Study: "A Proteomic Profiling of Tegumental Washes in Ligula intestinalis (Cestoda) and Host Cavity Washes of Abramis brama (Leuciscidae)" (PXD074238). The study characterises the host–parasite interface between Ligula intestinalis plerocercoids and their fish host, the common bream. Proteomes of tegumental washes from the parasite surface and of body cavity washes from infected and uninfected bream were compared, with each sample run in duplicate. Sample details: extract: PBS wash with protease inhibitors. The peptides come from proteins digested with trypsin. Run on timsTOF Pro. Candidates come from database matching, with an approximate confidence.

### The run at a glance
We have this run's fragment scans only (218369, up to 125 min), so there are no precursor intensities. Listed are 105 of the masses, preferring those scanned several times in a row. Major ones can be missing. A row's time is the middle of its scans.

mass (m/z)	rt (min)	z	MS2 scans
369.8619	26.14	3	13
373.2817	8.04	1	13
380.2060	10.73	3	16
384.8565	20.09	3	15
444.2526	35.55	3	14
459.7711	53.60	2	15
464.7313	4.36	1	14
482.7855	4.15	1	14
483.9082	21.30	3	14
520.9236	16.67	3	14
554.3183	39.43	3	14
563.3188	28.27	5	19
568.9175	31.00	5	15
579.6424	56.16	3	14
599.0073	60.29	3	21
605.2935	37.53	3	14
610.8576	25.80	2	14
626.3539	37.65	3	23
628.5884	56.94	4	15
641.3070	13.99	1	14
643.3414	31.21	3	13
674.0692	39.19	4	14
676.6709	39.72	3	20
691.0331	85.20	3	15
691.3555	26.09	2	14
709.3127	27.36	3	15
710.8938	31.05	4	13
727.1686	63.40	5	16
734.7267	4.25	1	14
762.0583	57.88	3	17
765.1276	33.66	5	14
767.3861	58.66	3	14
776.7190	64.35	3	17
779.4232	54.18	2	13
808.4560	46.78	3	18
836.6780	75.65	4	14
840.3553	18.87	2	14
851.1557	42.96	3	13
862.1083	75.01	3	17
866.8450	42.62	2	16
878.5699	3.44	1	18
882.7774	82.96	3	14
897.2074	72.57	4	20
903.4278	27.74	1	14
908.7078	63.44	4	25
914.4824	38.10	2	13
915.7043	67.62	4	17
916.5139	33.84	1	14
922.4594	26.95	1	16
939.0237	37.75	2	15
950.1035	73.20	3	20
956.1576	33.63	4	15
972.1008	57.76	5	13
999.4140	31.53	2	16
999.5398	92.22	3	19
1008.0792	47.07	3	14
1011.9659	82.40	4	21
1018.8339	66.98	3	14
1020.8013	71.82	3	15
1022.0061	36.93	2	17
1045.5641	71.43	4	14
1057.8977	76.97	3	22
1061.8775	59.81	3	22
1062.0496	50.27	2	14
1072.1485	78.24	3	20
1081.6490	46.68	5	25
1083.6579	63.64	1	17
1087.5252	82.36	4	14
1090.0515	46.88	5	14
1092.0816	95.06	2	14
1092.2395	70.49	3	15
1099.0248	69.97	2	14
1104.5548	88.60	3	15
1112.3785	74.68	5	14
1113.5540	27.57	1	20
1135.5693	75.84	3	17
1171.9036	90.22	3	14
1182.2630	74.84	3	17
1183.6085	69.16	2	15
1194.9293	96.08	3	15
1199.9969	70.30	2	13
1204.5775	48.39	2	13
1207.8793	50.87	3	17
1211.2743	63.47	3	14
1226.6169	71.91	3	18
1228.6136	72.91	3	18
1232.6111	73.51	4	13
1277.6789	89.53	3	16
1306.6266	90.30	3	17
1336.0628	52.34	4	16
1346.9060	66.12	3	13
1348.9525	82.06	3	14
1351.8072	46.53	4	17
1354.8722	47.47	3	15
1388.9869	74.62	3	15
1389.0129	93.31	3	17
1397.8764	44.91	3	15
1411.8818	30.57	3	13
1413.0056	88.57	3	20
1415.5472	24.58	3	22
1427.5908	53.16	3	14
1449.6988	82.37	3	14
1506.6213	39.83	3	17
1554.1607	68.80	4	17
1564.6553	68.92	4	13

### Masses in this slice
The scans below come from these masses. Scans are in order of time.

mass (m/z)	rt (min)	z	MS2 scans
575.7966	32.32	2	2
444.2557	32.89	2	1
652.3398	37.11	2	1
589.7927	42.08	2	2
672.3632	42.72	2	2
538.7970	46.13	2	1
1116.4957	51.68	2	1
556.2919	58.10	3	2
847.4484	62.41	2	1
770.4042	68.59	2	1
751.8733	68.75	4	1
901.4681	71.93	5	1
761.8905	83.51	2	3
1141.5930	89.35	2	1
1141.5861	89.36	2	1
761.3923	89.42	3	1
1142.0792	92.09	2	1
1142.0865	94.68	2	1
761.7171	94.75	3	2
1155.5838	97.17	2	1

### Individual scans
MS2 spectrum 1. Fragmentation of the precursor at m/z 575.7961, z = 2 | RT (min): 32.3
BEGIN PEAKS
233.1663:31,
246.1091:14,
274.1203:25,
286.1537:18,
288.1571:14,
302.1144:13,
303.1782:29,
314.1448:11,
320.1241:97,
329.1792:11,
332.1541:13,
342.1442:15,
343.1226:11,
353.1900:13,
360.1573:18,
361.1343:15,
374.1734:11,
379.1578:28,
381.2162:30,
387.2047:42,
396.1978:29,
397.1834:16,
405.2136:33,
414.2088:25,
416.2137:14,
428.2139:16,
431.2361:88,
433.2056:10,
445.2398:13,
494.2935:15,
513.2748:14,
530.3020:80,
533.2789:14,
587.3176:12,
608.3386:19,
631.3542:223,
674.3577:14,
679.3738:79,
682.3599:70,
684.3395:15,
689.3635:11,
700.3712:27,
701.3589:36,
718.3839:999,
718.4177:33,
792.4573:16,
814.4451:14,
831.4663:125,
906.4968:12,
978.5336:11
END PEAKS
Assigned peaks: y2-NH3 at 286.1537 | internal STV at 288.1571 | b3-H2O at 302.1144 | y2 at 303.1782 | b3 at 320.1241 | internal TVQ at 329.1792 | a4 at 405.2136 | y3-NH3 at 414.2088 | internal STVQ at 416.2137 | y3 at 431.2361 | b4 at 433.2056 | y4-NH3 at 513.2748 | y4 at 530.3020 | y5 at 631.3542 | y6-H2O at 700.3712 | y6-NH3 at 701.3589 | y6 at 718.3839 | y7-NH3 at 814.4451 | y7 at 831.4663 | y8 at 978.5336
Ranking:
#1 GDFISTVQQR (near certain)

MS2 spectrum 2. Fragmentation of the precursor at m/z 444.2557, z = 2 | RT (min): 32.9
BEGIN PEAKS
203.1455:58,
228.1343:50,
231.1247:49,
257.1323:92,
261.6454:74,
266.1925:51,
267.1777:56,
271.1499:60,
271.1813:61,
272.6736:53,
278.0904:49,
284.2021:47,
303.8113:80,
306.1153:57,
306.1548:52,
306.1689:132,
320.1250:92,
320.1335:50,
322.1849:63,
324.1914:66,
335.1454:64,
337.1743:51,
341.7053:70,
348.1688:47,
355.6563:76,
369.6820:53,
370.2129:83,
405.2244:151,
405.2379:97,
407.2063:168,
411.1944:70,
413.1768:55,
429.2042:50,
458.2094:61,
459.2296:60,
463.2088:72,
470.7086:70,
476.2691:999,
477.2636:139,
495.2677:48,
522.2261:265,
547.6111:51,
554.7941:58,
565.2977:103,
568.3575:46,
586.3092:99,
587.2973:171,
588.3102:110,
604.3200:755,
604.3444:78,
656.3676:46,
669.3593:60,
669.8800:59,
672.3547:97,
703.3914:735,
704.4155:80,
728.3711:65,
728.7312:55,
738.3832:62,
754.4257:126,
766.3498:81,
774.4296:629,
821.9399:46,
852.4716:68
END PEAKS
Assigned peaks: internal VQ at 228.1343 | b3 at 284.2021 | y2 at 306.1548 | y3 at 405.2244 | y4-NH3 at 459.2296 | y4 at 476.2691 | y5-NH3 at 587.2973 | y5 at 604.3200 | y6 at 703.3914 | y7 at 774.4296
Ranking:
#1 LAVQAVMR (near certain)

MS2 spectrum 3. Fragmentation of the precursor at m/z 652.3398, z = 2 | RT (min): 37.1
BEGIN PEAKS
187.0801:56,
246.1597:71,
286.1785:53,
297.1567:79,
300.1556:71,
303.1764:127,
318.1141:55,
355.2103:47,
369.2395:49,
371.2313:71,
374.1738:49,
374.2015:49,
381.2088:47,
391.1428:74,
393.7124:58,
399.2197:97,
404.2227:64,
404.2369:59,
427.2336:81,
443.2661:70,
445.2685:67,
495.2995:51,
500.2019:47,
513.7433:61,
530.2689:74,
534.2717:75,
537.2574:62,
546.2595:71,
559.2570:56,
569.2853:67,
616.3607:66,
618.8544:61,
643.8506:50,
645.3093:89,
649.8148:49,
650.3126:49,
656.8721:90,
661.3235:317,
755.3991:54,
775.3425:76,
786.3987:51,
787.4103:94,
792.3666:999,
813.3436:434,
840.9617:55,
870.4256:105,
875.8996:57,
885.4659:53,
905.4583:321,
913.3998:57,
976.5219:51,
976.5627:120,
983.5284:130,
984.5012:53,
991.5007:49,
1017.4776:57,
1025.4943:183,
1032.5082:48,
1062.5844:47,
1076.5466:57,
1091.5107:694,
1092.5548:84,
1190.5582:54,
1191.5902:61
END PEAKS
Assigned peaks: none
Ranking: none found

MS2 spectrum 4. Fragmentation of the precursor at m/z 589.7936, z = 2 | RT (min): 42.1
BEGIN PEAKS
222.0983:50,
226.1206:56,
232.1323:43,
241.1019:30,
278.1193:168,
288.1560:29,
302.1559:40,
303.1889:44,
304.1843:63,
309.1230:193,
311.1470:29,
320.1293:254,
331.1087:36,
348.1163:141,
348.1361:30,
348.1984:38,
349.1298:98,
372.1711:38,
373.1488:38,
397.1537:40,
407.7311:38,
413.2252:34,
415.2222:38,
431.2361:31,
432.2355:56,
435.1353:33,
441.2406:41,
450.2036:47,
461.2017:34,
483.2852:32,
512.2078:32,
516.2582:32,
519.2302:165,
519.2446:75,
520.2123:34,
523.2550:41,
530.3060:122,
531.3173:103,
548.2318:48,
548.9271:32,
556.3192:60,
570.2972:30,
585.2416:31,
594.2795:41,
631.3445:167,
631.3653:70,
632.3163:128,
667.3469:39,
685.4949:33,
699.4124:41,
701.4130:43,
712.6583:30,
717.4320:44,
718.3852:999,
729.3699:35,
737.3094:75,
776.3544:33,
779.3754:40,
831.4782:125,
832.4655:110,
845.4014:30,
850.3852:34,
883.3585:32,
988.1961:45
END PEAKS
Compared with scan 1, this peptide measures about 27.99 Da heavier. Recurring here: that scan's y3, y4, y5, y6 and y7. Shifted by that mass: that scan's b3 to 348.1163, b4 to 461.2017.
Assigned peaks: internal STV at 288.1560 | a3 at 320.1293 | b3 at 348.1163 | y7-NH3++ at 407.7311 | y3-H2O at 413.2252 | y3 at 431.2361 | b4 at 461.2017 | y4 at 530.3060 | b5 at 548.2318 | y5 at 631.3445 | y6 at 718.3852 | y7 at 831.4782
Ranking:
#1 [+27.9949]-GDFISTVQQR (very likely)

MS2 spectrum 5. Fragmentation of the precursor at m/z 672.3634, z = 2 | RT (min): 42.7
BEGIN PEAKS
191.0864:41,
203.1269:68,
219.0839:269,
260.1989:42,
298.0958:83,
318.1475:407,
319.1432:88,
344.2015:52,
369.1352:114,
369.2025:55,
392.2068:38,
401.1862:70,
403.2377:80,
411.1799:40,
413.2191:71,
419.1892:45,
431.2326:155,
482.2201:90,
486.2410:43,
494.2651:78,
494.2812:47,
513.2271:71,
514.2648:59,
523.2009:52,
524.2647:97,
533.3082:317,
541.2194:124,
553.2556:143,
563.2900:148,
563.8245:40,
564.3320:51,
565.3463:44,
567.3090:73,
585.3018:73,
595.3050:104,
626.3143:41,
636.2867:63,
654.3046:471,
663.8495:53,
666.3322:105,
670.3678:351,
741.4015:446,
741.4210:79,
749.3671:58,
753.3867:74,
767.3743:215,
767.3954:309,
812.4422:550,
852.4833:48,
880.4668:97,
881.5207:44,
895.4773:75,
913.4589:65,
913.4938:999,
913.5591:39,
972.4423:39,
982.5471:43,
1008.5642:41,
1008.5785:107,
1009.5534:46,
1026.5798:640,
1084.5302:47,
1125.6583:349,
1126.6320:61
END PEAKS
Assigned peaks: a2 at 191.0864 | b2 at 219.0839 | y2 at 260.1989 | internal HC[+57.0215] at 298.0958 | b3 at 318.1475 | internal MVL at 344.2015 | internal AHC[+57.0215] at 369.1352 | a4 at 403.2377 | internal HC[+57.0215]L at 411.1799 | b4-H2O at 413.2191 | b4 at 431.2326 | internal AHC[+57.0215]L at 482.2201 | b5-H2O at 514.2648 | internal HC[+57.0215]LI at 524.2647 | y4 at 533.3082 | b6-H2O at 585.3018 | prec-NH3++ at 663.8495 | y5 at 670.3678 | y6 at 741.4015 | y7 at 812.4422 | y8-H2O at 895.4773 | y8 at 913.4938 | y9-H2O at 1008.5642 | y9-NH3 at 1009.5534 | y9 at 1026.5798 | b10 at 1084.5302 | y10 at 1125.6583
Ranking:
#1 SMVLTAAHC[+57.0215]LIK (near certain)

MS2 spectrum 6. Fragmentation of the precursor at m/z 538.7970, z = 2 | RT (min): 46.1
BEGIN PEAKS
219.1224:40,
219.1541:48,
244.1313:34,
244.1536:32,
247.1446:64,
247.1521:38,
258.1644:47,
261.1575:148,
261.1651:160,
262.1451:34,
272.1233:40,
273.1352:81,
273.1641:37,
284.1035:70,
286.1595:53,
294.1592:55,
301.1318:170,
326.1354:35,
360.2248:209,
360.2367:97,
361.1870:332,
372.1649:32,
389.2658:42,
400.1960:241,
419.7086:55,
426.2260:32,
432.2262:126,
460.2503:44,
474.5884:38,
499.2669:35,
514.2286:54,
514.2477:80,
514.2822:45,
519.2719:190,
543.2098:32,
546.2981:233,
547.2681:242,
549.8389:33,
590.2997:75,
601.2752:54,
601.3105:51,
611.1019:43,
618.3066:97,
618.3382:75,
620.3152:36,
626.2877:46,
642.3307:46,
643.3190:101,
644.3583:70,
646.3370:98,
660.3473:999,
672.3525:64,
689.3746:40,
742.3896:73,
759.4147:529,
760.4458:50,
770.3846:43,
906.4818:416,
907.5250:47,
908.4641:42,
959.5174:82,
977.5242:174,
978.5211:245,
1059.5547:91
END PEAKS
Assigned peaks: y2-NH3 at 244.1313 | internal FV at 247.1446 | y2 at 261.1575 | internal NW-CO at 273.1352 | internal NW at 301.1318 | y3 at 360.2248 | internal FVN at 361.1870 | internal VNW at 400.1960 | internal AFVN at 432.2262 | internal VNWV at 499.2669 | y4 at 546.2981 | internal FVNW at 547.2681 | y5-NH3 at 643.3190 | y5 at 660.3473 | y6-NH3 at 742.3896 | y6 at 759.4147 | y7 at 906.4818 | y8 at 977.5242
Ranking:
#1 VAFVNWVNK (near certain)

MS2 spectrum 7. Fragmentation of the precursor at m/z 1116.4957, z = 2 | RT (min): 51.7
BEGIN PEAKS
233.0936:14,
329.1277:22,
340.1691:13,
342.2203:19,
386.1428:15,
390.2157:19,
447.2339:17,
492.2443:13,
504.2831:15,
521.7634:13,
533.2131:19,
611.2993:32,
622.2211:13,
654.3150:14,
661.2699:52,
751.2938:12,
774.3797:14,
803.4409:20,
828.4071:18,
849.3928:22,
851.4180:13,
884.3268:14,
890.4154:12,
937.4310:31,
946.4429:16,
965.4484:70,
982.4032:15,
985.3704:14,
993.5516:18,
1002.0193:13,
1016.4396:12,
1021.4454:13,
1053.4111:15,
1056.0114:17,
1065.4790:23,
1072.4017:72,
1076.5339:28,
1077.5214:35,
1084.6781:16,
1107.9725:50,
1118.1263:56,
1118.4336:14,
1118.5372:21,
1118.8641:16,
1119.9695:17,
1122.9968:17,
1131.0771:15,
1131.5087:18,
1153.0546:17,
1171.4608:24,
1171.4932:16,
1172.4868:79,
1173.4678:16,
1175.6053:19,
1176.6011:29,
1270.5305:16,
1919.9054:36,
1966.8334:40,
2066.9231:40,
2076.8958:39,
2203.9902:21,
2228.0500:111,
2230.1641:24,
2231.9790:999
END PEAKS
Assigned peaks: b2 at 329.1277 | b3 at 386.1428 | y3 at 390.2157 | y4 at 447.2339 | b4 at 533.2131 | b5 at 661.2699 | b7 at 937.4310 | y9 at 965.4484 | b8 at 1065.4790 | prec-NH3++ at 1107.9725 | y18 at 2066.9231 | prec at 2231.9790
Ranking:
#1 [+27.9949]-HYGFQLYQSDPSGNYGGWK (toss-up)

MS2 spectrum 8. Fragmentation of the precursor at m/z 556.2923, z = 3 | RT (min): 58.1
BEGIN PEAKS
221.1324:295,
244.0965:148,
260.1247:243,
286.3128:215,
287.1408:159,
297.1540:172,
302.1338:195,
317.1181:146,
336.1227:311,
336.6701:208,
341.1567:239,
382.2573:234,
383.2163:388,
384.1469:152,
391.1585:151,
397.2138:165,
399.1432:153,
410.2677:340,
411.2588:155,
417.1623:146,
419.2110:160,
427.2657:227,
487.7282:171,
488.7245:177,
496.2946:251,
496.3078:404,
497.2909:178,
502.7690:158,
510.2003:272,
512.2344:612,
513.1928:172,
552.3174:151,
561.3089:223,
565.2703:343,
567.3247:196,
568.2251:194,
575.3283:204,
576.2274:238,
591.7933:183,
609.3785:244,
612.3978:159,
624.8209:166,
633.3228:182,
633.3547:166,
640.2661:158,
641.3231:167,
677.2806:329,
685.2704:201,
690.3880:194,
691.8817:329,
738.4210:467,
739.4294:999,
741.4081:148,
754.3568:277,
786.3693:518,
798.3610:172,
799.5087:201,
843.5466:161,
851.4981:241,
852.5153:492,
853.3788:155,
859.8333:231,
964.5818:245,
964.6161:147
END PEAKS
Assigned peaks: y3 at 383.2163 | b5-H2O at 384.1469 | y4 at 496.2946 | b6-H2O at 513.1928 | y5 at 609.3785 | y11++ at 633.3547 | b8-H2O at 685.2704 | y6 at 738.4210 | y13++ at 741.4081 | b9-H2O at 798.3610 | y7 at 851.4981 | y8 at 964.5818
Ranking:
#1 GAGTN[+0.9840]EATIIEILAHR (very likely)

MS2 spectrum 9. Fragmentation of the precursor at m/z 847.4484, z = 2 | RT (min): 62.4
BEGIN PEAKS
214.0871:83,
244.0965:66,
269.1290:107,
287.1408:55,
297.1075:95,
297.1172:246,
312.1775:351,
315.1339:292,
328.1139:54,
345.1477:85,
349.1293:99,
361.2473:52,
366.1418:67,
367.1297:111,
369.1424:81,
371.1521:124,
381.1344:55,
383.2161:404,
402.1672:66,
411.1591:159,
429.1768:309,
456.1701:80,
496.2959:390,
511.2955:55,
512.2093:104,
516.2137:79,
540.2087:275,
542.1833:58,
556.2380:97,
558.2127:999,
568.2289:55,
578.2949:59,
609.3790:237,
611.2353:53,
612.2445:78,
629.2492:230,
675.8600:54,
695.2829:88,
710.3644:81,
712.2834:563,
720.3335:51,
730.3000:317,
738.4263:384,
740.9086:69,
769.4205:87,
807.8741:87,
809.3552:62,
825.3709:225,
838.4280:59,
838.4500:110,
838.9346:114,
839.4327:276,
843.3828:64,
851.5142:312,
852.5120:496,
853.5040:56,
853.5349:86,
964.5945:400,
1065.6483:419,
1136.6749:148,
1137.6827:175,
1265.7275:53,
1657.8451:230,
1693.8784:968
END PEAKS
Compared with scan 8, the neutral mass is about 27.03 Da heavier. Recurring here: scan 8's y3, y4, y5, y6, y7 and y8.
Assigned peaks: b4-H2O at 297.1172 | y2 at 312.1775 | b4 at 315.1339 | y3 at 383.2161 | b5-H2O at 411.1591 | b5 at 429.1768 | y4 at 496.2959 | b6-H2O at 540.2087 | b6 at 558.2127 | y5 at 609.3790 | b7-H2O at 611.2353 | b7 at 629.2492 | b8-H2O at 712.2834 | b8 at 730.3000 | y6 at 738.4263 | y13++ at 740.9086 | y14++ at 769.4205 | b9-H2O at 825.3709 | prec-H2O++ at 838.4500 | prec-NH3++ at 838.9346 | b9 at 843.3828 | y7 at 851.5142 | y8 at 964.5945 | y9 at 1065.6483 | y10 at 1136.6749 | y10 13C at 1137.6827 | y11 at 1265.7275 | prec at 1693.8784
Ranking:
#1 [+27.9949]-GAGTNEATIIEILAHR (very likely)

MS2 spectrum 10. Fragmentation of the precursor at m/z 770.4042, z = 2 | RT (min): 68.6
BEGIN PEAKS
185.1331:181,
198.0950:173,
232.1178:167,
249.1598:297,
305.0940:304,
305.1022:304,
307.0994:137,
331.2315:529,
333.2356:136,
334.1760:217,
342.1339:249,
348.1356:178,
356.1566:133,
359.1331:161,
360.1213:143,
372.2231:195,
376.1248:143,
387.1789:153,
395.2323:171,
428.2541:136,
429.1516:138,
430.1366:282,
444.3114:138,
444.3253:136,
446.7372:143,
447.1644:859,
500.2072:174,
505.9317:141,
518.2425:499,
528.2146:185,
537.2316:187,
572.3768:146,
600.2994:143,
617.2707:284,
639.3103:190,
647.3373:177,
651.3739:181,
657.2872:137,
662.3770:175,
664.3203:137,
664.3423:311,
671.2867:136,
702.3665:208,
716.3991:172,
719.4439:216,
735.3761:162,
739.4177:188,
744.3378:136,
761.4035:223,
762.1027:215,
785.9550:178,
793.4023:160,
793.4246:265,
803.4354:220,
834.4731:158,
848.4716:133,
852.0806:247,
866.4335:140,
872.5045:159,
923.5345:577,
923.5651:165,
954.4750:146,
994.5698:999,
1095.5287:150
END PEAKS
Assigned peaks: b3 at 305.0940 | y3 at 331.2315 | a4 at 348.1356 | b4 at 376.1248 | b5-H2O at 429.1516 | y4 at 444.3114 | b5 at 447.1644 | y5 at 572.3768 | b7 at 617.2707 | y6 at 719.4439 | prec-H2O++ at 761.4035 | y8 at 923.5345 | y9 at 994.5698
Ranking:
#1 C[+57.0215]GSAAVAGFFQILAK (near certain)

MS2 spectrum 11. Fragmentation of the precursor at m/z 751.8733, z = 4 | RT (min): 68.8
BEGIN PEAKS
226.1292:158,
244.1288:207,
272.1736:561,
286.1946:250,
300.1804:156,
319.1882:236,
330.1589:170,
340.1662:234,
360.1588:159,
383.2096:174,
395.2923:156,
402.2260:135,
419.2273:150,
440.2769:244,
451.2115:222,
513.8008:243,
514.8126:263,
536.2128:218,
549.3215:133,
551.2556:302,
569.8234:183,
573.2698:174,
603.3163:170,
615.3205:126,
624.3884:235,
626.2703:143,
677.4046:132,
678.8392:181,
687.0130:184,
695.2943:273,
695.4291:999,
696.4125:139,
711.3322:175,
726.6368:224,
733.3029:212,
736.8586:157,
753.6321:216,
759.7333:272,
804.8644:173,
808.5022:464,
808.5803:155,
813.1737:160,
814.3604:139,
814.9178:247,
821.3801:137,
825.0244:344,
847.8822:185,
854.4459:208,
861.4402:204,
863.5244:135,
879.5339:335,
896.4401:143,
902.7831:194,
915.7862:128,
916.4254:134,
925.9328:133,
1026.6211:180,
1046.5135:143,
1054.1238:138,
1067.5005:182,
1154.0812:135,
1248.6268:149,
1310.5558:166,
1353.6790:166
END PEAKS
Assigned peaks: a2 at 272.1736 | b3-H2O at 383.2096 | y8++ at 440.2769 | y9++ at 513.8008 | y10-NH3++ at 569.8234 | y5 at 624.3884 | y6 at 695.4291 | y7 at 808.5022 | y8 at 879.5339 | b8-H2O at 896.4401 | b24+++ at 915.7862 | b16-H2O++ at 916.4254 | y9 at 1026.6211
Ranking:
#1 IWTLADVDKDGYLDDEEFALANHLIK (toss-up)

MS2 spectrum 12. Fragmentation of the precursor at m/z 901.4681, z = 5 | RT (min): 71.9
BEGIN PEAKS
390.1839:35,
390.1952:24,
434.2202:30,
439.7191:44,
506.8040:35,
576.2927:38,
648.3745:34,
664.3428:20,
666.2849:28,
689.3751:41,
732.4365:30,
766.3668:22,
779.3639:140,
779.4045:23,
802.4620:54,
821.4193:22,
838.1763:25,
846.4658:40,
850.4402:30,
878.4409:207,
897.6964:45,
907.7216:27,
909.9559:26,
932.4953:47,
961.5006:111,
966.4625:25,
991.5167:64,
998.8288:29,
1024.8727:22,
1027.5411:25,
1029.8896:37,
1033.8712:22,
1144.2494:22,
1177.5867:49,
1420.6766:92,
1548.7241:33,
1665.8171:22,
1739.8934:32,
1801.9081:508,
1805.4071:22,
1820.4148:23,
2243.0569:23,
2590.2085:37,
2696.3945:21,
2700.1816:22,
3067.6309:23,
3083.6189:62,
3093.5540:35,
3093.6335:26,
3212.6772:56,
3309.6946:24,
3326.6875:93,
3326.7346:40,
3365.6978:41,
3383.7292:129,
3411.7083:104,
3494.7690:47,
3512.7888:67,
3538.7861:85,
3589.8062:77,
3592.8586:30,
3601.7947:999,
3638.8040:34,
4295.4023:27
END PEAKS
Assigned peaks: none
Ranking: no peptide assigned

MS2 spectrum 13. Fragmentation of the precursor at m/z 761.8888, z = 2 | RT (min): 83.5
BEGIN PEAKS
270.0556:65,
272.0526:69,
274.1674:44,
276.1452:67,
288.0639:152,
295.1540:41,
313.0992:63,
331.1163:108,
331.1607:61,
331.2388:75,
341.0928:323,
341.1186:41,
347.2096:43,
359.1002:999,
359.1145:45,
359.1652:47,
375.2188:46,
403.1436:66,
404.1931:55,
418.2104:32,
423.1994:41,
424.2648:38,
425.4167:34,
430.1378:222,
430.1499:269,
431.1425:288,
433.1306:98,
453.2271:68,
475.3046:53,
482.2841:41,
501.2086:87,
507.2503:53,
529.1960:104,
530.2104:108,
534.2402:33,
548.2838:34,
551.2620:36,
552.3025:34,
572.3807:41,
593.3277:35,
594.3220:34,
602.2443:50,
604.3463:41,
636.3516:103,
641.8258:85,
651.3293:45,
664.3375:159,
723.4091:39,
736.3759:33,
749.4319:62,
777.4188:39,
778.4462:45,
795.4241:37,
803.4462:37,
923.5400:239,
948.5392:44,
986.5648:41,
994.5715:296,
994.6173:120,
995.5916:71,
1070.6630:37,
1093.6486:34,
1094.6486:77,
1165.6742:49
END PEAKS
Relative to scan 10, this peptide measures about 17.03 Da lighter. Recurring here: that scan's y3, y5, y8 and y9. Shifted by that mass: scan 10's b3 to 288.0639, b4 to 359.1002, b5 to 430.1378.
Assigned peaks: b3-H2O at 270.0556 | b3 at 288.0639 | y3 at 331.2388 | b4-H2O at 341.0928 | b4 at 359.1002 | b5 at 430.1378 | y5 at 572.3807 | y8 at 923.5400 | y9 at 994.5715 | y10 at 1093.6486
Ranking:
#1 C[+39.9949]GSAAVAGFFQILAK (likely)

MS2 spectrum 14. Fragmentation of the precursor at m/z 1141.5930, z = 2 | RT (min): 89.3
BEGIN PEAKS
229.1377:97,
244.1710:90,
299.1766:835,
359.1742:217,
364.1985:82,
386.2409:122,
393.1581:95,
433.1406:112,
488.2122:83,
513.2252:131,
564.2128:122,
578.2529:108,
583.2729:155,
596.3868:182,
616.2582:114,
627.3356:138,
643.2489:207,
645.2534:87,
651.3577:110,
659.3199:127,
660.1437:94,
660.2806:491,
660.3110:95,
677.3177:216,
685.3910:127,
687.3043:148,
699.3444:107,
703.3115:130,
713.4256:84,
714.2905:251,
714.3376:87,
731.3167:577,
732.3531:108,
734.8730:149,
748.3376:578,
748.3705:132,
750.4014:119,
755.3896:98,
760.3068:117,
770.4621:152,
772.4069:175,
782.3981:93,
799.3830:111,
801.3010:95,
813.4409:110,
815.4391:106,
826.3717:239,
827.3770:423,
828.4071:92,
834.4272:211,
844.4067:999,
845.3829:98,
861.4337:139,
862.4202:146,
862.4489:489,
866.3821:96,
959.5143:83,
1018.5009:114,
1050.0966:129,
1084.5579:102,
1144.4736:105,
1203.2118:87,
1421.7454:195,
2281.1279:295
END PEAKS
Assigned peaks: internal MNL at 359.1742 | y4 at 386.2409 | internal FMN at 393.1581 | b5 at 564.2128 | y6 at 596.3868 | b6-NH3 at 660.2806 | b6 at 677.3177 | b7-NH3 at 731.3167 | b7 at 748.3376 | b8-NH3 at 844.4067 | b8 at 861.4337 | y9 at 959.5143 | y20++ at 1084.5579 | y13 at 1421.7454
Ranking:
#1 NGFMNLALPFFAFSEPIAAPK (very likely)

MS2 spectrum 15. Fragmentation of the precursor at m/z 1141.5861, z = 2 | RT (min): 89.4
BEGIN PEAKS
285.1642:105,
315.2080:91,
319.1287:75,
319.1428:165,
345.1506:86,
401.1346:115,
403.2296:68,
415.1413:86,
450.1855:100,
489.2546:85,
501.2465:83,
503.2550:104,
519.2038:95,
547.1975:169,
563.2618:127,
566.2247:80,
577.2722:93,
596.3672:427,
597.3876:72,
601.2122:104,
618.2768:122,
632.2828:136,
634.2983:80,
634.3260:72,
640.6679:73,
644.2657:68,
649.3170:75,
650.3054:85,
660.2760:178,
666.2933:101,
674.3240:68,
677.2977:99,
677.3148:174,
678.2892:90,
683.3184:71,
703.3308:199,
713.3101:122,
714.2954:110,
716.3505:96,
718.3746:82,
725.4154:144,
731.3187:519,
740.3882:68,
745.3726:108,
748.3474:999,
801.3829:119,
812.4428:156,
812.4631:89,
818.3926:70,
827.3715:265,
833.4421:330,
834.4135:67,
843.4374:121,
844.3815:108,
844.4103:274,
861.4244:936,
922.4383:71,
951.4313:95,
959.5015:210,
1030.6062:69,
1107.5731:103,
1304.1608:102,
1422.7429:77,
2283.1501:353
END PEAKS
Same precursor as scan 14 and at about the same time. The peaks in common include that scan's b6, b7, b8 and y9.
Assigned peaks: y3 at 315.2080 | b3 at 319.1428 | b4 at 450.1855 | b5-NH3 at 547.1975 | y6 at 596.3672 | a6 at 649.3170 | b6-NH3 at 660.2760 | b6 at 677.3148 | y7 at 725.4154 | b7-NH3 at 731.3187 | b7 at 748.3474 | y8 at 812.4428 | b8-NH3 at 844.4103 | b8 at 861.4244 | y9 at 959.5015
Ranking:
#1 NGFMNLALPFFAFSEPIAAPK (near certain)

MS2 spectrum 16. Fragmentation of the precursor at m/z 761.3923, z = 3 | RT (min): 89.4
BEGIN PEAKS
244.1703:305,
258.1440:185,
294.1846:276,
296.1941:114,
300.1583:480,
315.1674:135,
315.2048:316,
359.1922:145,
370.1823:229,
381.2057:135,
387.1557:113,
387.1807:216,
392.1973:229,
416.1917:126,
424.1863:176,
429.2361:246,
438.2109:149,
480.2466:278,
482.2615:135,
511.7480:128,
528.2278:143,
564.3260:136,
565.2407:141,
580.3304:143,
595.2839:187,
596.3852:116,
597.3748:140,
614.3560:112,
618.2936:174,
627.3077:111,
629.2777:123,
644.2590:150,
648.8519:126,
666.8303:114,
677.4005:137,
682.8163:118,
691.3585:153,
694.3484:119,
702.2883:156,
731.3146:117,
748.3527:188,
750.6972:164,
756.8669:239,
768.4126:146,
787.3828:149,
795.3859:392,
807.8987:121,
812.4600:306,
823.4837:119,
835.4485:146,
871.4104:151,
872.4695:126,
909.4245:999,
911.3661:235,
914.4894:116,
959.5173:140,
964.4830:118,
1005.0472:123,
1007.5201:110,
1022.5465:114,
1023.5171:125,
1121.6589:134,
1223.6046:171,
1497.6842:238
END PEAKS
Same neutral mass as scan 15, at another charge and at about the same time. Shared peaks include that scan's b7, y3, y8 and y9.
Assigned peaks: y2 at 244.1703 | y3 at 315.2048 | y6 at 596.3852 | b7-NH3 at 731.3146 | b7 at 748.3527 | y8 at 812.4600 | y9 at 959.5173
Ranking:
#1 NGFMNLALPFFAFSEPIAAPK (very likely)

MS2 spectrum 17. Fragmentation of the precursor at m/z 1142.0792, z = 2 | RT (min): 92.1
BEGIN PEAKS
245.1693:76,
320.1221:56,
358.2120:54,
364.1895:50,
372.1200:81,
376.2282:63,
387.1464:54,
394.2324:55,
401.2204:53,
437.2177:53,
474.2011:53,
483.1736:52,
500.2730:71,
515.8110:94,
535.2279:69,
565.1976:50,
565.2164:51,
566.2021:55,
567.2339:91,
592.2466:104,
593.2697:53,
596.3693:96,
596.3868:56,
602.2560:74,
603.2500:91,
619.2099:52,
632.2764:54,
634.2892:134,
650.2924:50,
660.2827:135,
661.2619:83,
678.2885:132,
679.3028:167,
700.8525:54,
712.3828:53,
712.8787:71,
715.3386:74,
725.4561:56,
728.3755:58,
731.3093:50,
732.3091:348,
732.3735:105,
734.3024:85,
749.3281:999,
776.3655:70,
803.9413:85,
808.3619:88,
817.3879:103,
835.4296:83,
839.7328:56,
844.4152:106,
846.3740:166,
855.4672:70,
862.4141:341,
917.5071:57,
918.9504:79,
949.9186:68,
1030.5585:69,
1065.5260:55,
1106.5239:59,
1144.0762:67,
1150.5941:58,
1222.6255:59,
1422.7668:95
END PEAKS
Relative to scan 15, the neutral mass is about 0.99 Da heavier. Recurring here: that scan's y6. Shifted by that mass: scan 15's b3 to 320.1221, b6 to 678.2885, b7 to 749.3281, b8 to 862.4141.
Assigned peaks: b3 at 320.1221 | internal LPF at 358.2120 | b5 at 565.2164 | y6 at 596.3693 | a6 at 650.2924 | b6-H2O at 660.2827 | b6-NH3 at 661.2619 | b6 at 678.2885 | b7-H2O at 731.3093 | b7-NH3 at 732.3091 | b7 at 749.3281 | b8-H2O at 844.4152 | b8 at 862.4141 | y10 at 1030.5585 | b10 at 1106.5239
Ranking:
#1 N[+0.9840]GFMNLALPFFAFSEPIAAPK (likely)

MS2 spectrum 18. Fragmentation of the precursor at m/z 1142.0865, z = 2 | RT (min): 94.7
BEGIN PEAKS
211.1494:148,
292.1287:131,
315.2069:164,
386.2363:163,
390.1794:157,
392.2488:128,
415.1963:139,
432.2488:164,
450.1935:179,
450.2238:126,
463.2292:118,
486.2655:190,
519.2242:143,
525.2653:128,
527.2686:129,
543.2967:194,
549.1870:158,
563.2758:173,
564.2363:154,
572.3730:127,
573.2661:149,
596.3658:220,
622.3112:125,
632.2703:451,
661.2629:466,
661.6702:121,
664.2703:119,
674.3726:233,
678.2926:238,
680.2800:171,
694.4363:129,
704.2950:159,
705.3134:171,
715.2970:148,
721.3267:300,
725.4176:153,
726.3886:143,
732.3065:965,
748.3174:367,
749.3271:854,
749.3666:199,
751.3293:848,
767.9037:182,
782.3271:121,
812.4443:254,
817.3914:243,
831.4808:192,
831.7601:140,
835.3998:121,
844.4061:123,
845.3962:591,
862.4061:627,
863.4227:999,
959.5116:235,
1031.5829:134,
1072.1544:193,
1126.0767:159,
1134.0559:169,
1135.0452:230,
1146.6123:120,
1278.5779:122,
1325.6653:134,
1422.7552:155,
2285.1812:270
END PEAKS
Compared with scan 14, the neutral mass is about 0.99 Da heavier. The peaks in common include scan 14's y4 and y9. Shifted by that mass: that scan's b6 to 678.2926, b7 to 749.3271, b8 to 862.4061.
Assigned peaks: a3 at 292.1287 | y3 at 315.2069 | y4 at 386.2363 | internal PFFA at 463.2292 | y6 at 596.3658 | b6-NH3 at 661.2629 | b6 at 678.2926 | a7 at 721.3267 | y7 at 725.4176 | b7-NH3 at 732.3065 | b7 at 749.3271 | y14++ at 767.9037 | y8 at 812.4443 | b8-H2O at 844.4061 | b8-NH3 at 845.3962 | b8 at 862.4061 | y9 at 959.5116
Ranking:
#1 N[+0.9840]GFMNLALPFFAFSEPIAAPK (likely)
#2 NGFMN[+0.9840]LALPFFAFSEPIAAPK (long shot)
The fragments leave the site open.

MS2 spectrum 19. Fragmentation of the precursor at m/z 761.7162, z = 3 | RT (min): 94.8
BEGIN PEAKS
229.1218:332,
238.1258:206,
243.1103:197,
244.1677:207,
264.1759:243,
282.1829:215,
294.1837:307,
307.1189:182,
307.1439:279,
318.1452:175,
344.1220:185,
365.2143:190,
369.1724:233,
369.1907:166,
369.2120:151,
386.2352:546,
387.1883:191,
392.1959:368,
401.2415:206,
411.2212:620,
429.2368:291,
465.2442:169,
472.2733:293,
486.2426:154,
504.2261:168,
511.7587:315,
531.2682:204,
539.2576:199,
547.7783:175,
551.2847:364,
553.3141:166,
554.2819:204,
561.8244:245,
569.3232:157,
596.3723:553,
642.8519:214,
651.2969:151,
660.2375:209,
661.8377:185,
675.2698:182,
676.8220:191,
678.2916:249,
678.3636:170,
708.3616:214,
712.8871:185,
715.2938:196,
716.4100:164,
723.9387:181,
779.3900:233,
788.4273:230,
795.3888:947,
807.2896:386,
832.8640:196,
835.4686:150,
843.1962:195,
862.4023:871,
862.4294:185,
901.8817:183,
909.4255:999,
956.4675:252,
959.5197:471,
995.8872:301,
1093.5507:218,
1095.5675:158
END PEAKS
Assigned peaks: y2 at 244.1677 | y4-NH3 at 369.2120 | y4 at 386.2352 | y6 at 596.3723 | b6 at 678.2916 | b8 at 862.4023 | y9 at 959.5197
Ranking:
#1 N[+0.9840]GFMNLALPFFAFSEPIAAPK (long shot)

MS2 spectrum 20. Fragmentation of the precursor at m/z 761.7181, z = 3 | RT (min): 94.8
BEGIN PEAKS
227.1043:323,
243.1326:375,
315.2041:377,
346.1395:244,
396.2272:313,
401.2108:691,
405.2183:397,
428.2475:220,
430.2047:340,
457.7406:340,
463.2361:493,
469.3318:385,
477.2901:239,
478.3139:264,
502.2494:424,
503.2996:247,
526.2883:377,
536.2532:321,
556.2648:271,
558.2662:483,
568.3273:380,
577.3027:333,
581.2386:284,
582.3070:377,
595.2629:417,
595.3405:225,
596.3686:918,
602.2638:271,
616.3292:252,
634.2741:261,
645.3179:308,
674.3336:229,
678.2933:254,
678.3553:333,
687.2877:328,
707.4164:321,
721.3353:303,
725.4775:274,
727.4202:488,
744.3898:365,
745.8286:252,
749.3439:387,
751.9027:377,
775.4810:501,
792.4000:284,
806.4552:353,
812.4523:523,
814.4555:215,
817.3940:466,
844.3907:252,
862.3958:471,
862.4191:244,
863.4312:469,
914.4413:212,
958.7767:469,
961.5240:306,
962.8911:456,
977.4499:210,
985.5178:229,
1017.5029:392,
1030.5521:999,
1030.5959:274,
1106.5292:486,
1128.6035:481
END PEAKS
Compared with scan 15, this peptide measures about 0.97 Da heavier. Recurring here: that scan's y3, y6 and y8. Moved by the same mass: that scan's b6 to 678.2933, b8 to 862.4191.
Assigned peaks: y3 at 315.2041 | y6 at 596.3686 | b6 at 678.2933 | y7-H2O at 707.4164 | y8 at 812.4523 | b8-H2O at 844.3907 | b8 at 862.4191 | y10 at 1030.5521 | b10 at 1106.5292
Ranking:
#1 N[+0.9840]GFMNLALPFFAFSEPIAAPK (toss-up)
#2 NGFMN[+0.9840]LALPFFAFSEPIAAPK (long shot)
The fragments leave the site open.

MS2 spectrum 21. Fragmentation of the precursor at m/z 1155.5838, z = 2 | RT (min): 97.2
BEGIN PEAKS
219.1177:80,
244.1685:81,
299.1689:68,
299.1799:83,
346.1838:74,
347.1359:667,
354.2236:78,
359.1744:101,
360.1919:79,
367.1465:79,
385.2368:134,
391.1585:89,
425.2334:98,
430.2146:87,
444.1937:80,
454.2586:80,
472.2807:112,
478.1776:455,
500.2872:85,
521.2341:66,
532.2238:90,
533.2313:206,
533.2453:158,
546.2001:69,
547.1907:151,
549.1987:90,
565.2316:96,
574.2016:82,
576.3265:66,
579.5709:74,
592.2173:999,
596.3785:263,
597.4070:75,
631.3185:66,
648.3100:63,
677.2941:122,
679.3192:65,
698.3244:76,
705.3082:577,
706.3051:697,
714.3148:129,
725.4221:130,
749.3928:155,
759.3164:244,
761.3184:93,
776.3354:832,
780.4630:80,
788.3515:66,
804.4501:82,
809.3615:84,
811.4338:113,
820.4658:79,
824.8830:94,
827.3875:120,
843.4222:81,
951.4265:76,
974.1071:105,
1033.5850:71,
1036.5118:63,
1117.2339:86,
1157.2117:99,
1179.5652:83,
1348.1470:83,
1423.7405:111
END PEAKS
Assigned peaks: y2 at 244.1685 | b3 at 347.1359 | internal MNL at 359.1744 | internal MNLA at 430.2146 | b4 at 478.1776 | b5-H2O at 574.2016 | b5 at 592.2173 | y6 at 596.3785 | b6 at 705.3082 | y7 at 725.4221 | b7-NH3 at 759.3164 | b7 at 776.3354
Ranking:
#1 [+27.9949]-NGFMNLALPFFAFSEPIAAPK (toss-up)

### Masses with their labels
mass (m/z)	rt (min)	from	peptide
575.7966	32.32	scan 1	GDFISTVQQR
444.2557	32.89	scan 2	LAVQAVMR
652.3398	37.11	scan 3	unknown
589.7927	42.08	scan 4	[+27.9949]-GDFISTVQQR
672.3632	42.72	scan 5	SMVLTAAHC[+57.0215]LIK
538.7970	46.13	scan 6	VAFVNWVNK
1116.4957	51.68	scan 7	[+27.9949]-HYGFQLYQSDPSGNYGGWK (only a guess)
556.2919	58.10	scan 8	GAGTN[+0.9840]EATIIEILAHR
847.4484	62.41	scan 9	[+27.9949]-GAGTNEATIIEILAHR
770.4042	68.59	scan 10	C[+57.0215]GSAAVAGFFQILAK
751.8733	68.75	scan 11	IWTLADVDKDGYLDDEEFALANHLIK (uncertain)
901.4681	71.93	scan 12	unknown
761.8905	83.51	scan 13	C[+39.9949]GSAAVAGFFQILAK (uncertain)
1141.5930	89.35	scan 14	NGFMNLALPFFAFSEPIAAPK
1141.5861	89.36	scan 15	NGFMNLALPFFAFSEPIAAPK
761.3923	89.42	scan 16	NGFMNLALPFFAFSEPIAAPK
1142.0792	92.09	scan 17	N[+0.9840]GFMNLALPFFAFSEPIAAPK (uncertain)
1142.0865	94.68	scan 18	N[+0.9840]GFMNLALPFFAFSEPIAAPK (uncertain)
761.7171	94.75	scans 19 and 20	N[+0.9840]GFMNLALPFFAFSEPIAAPK (uncertain)
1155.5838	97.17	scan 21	[+27.9949]-NGFMNLALPFFAFSEPIAAPK (only a guess)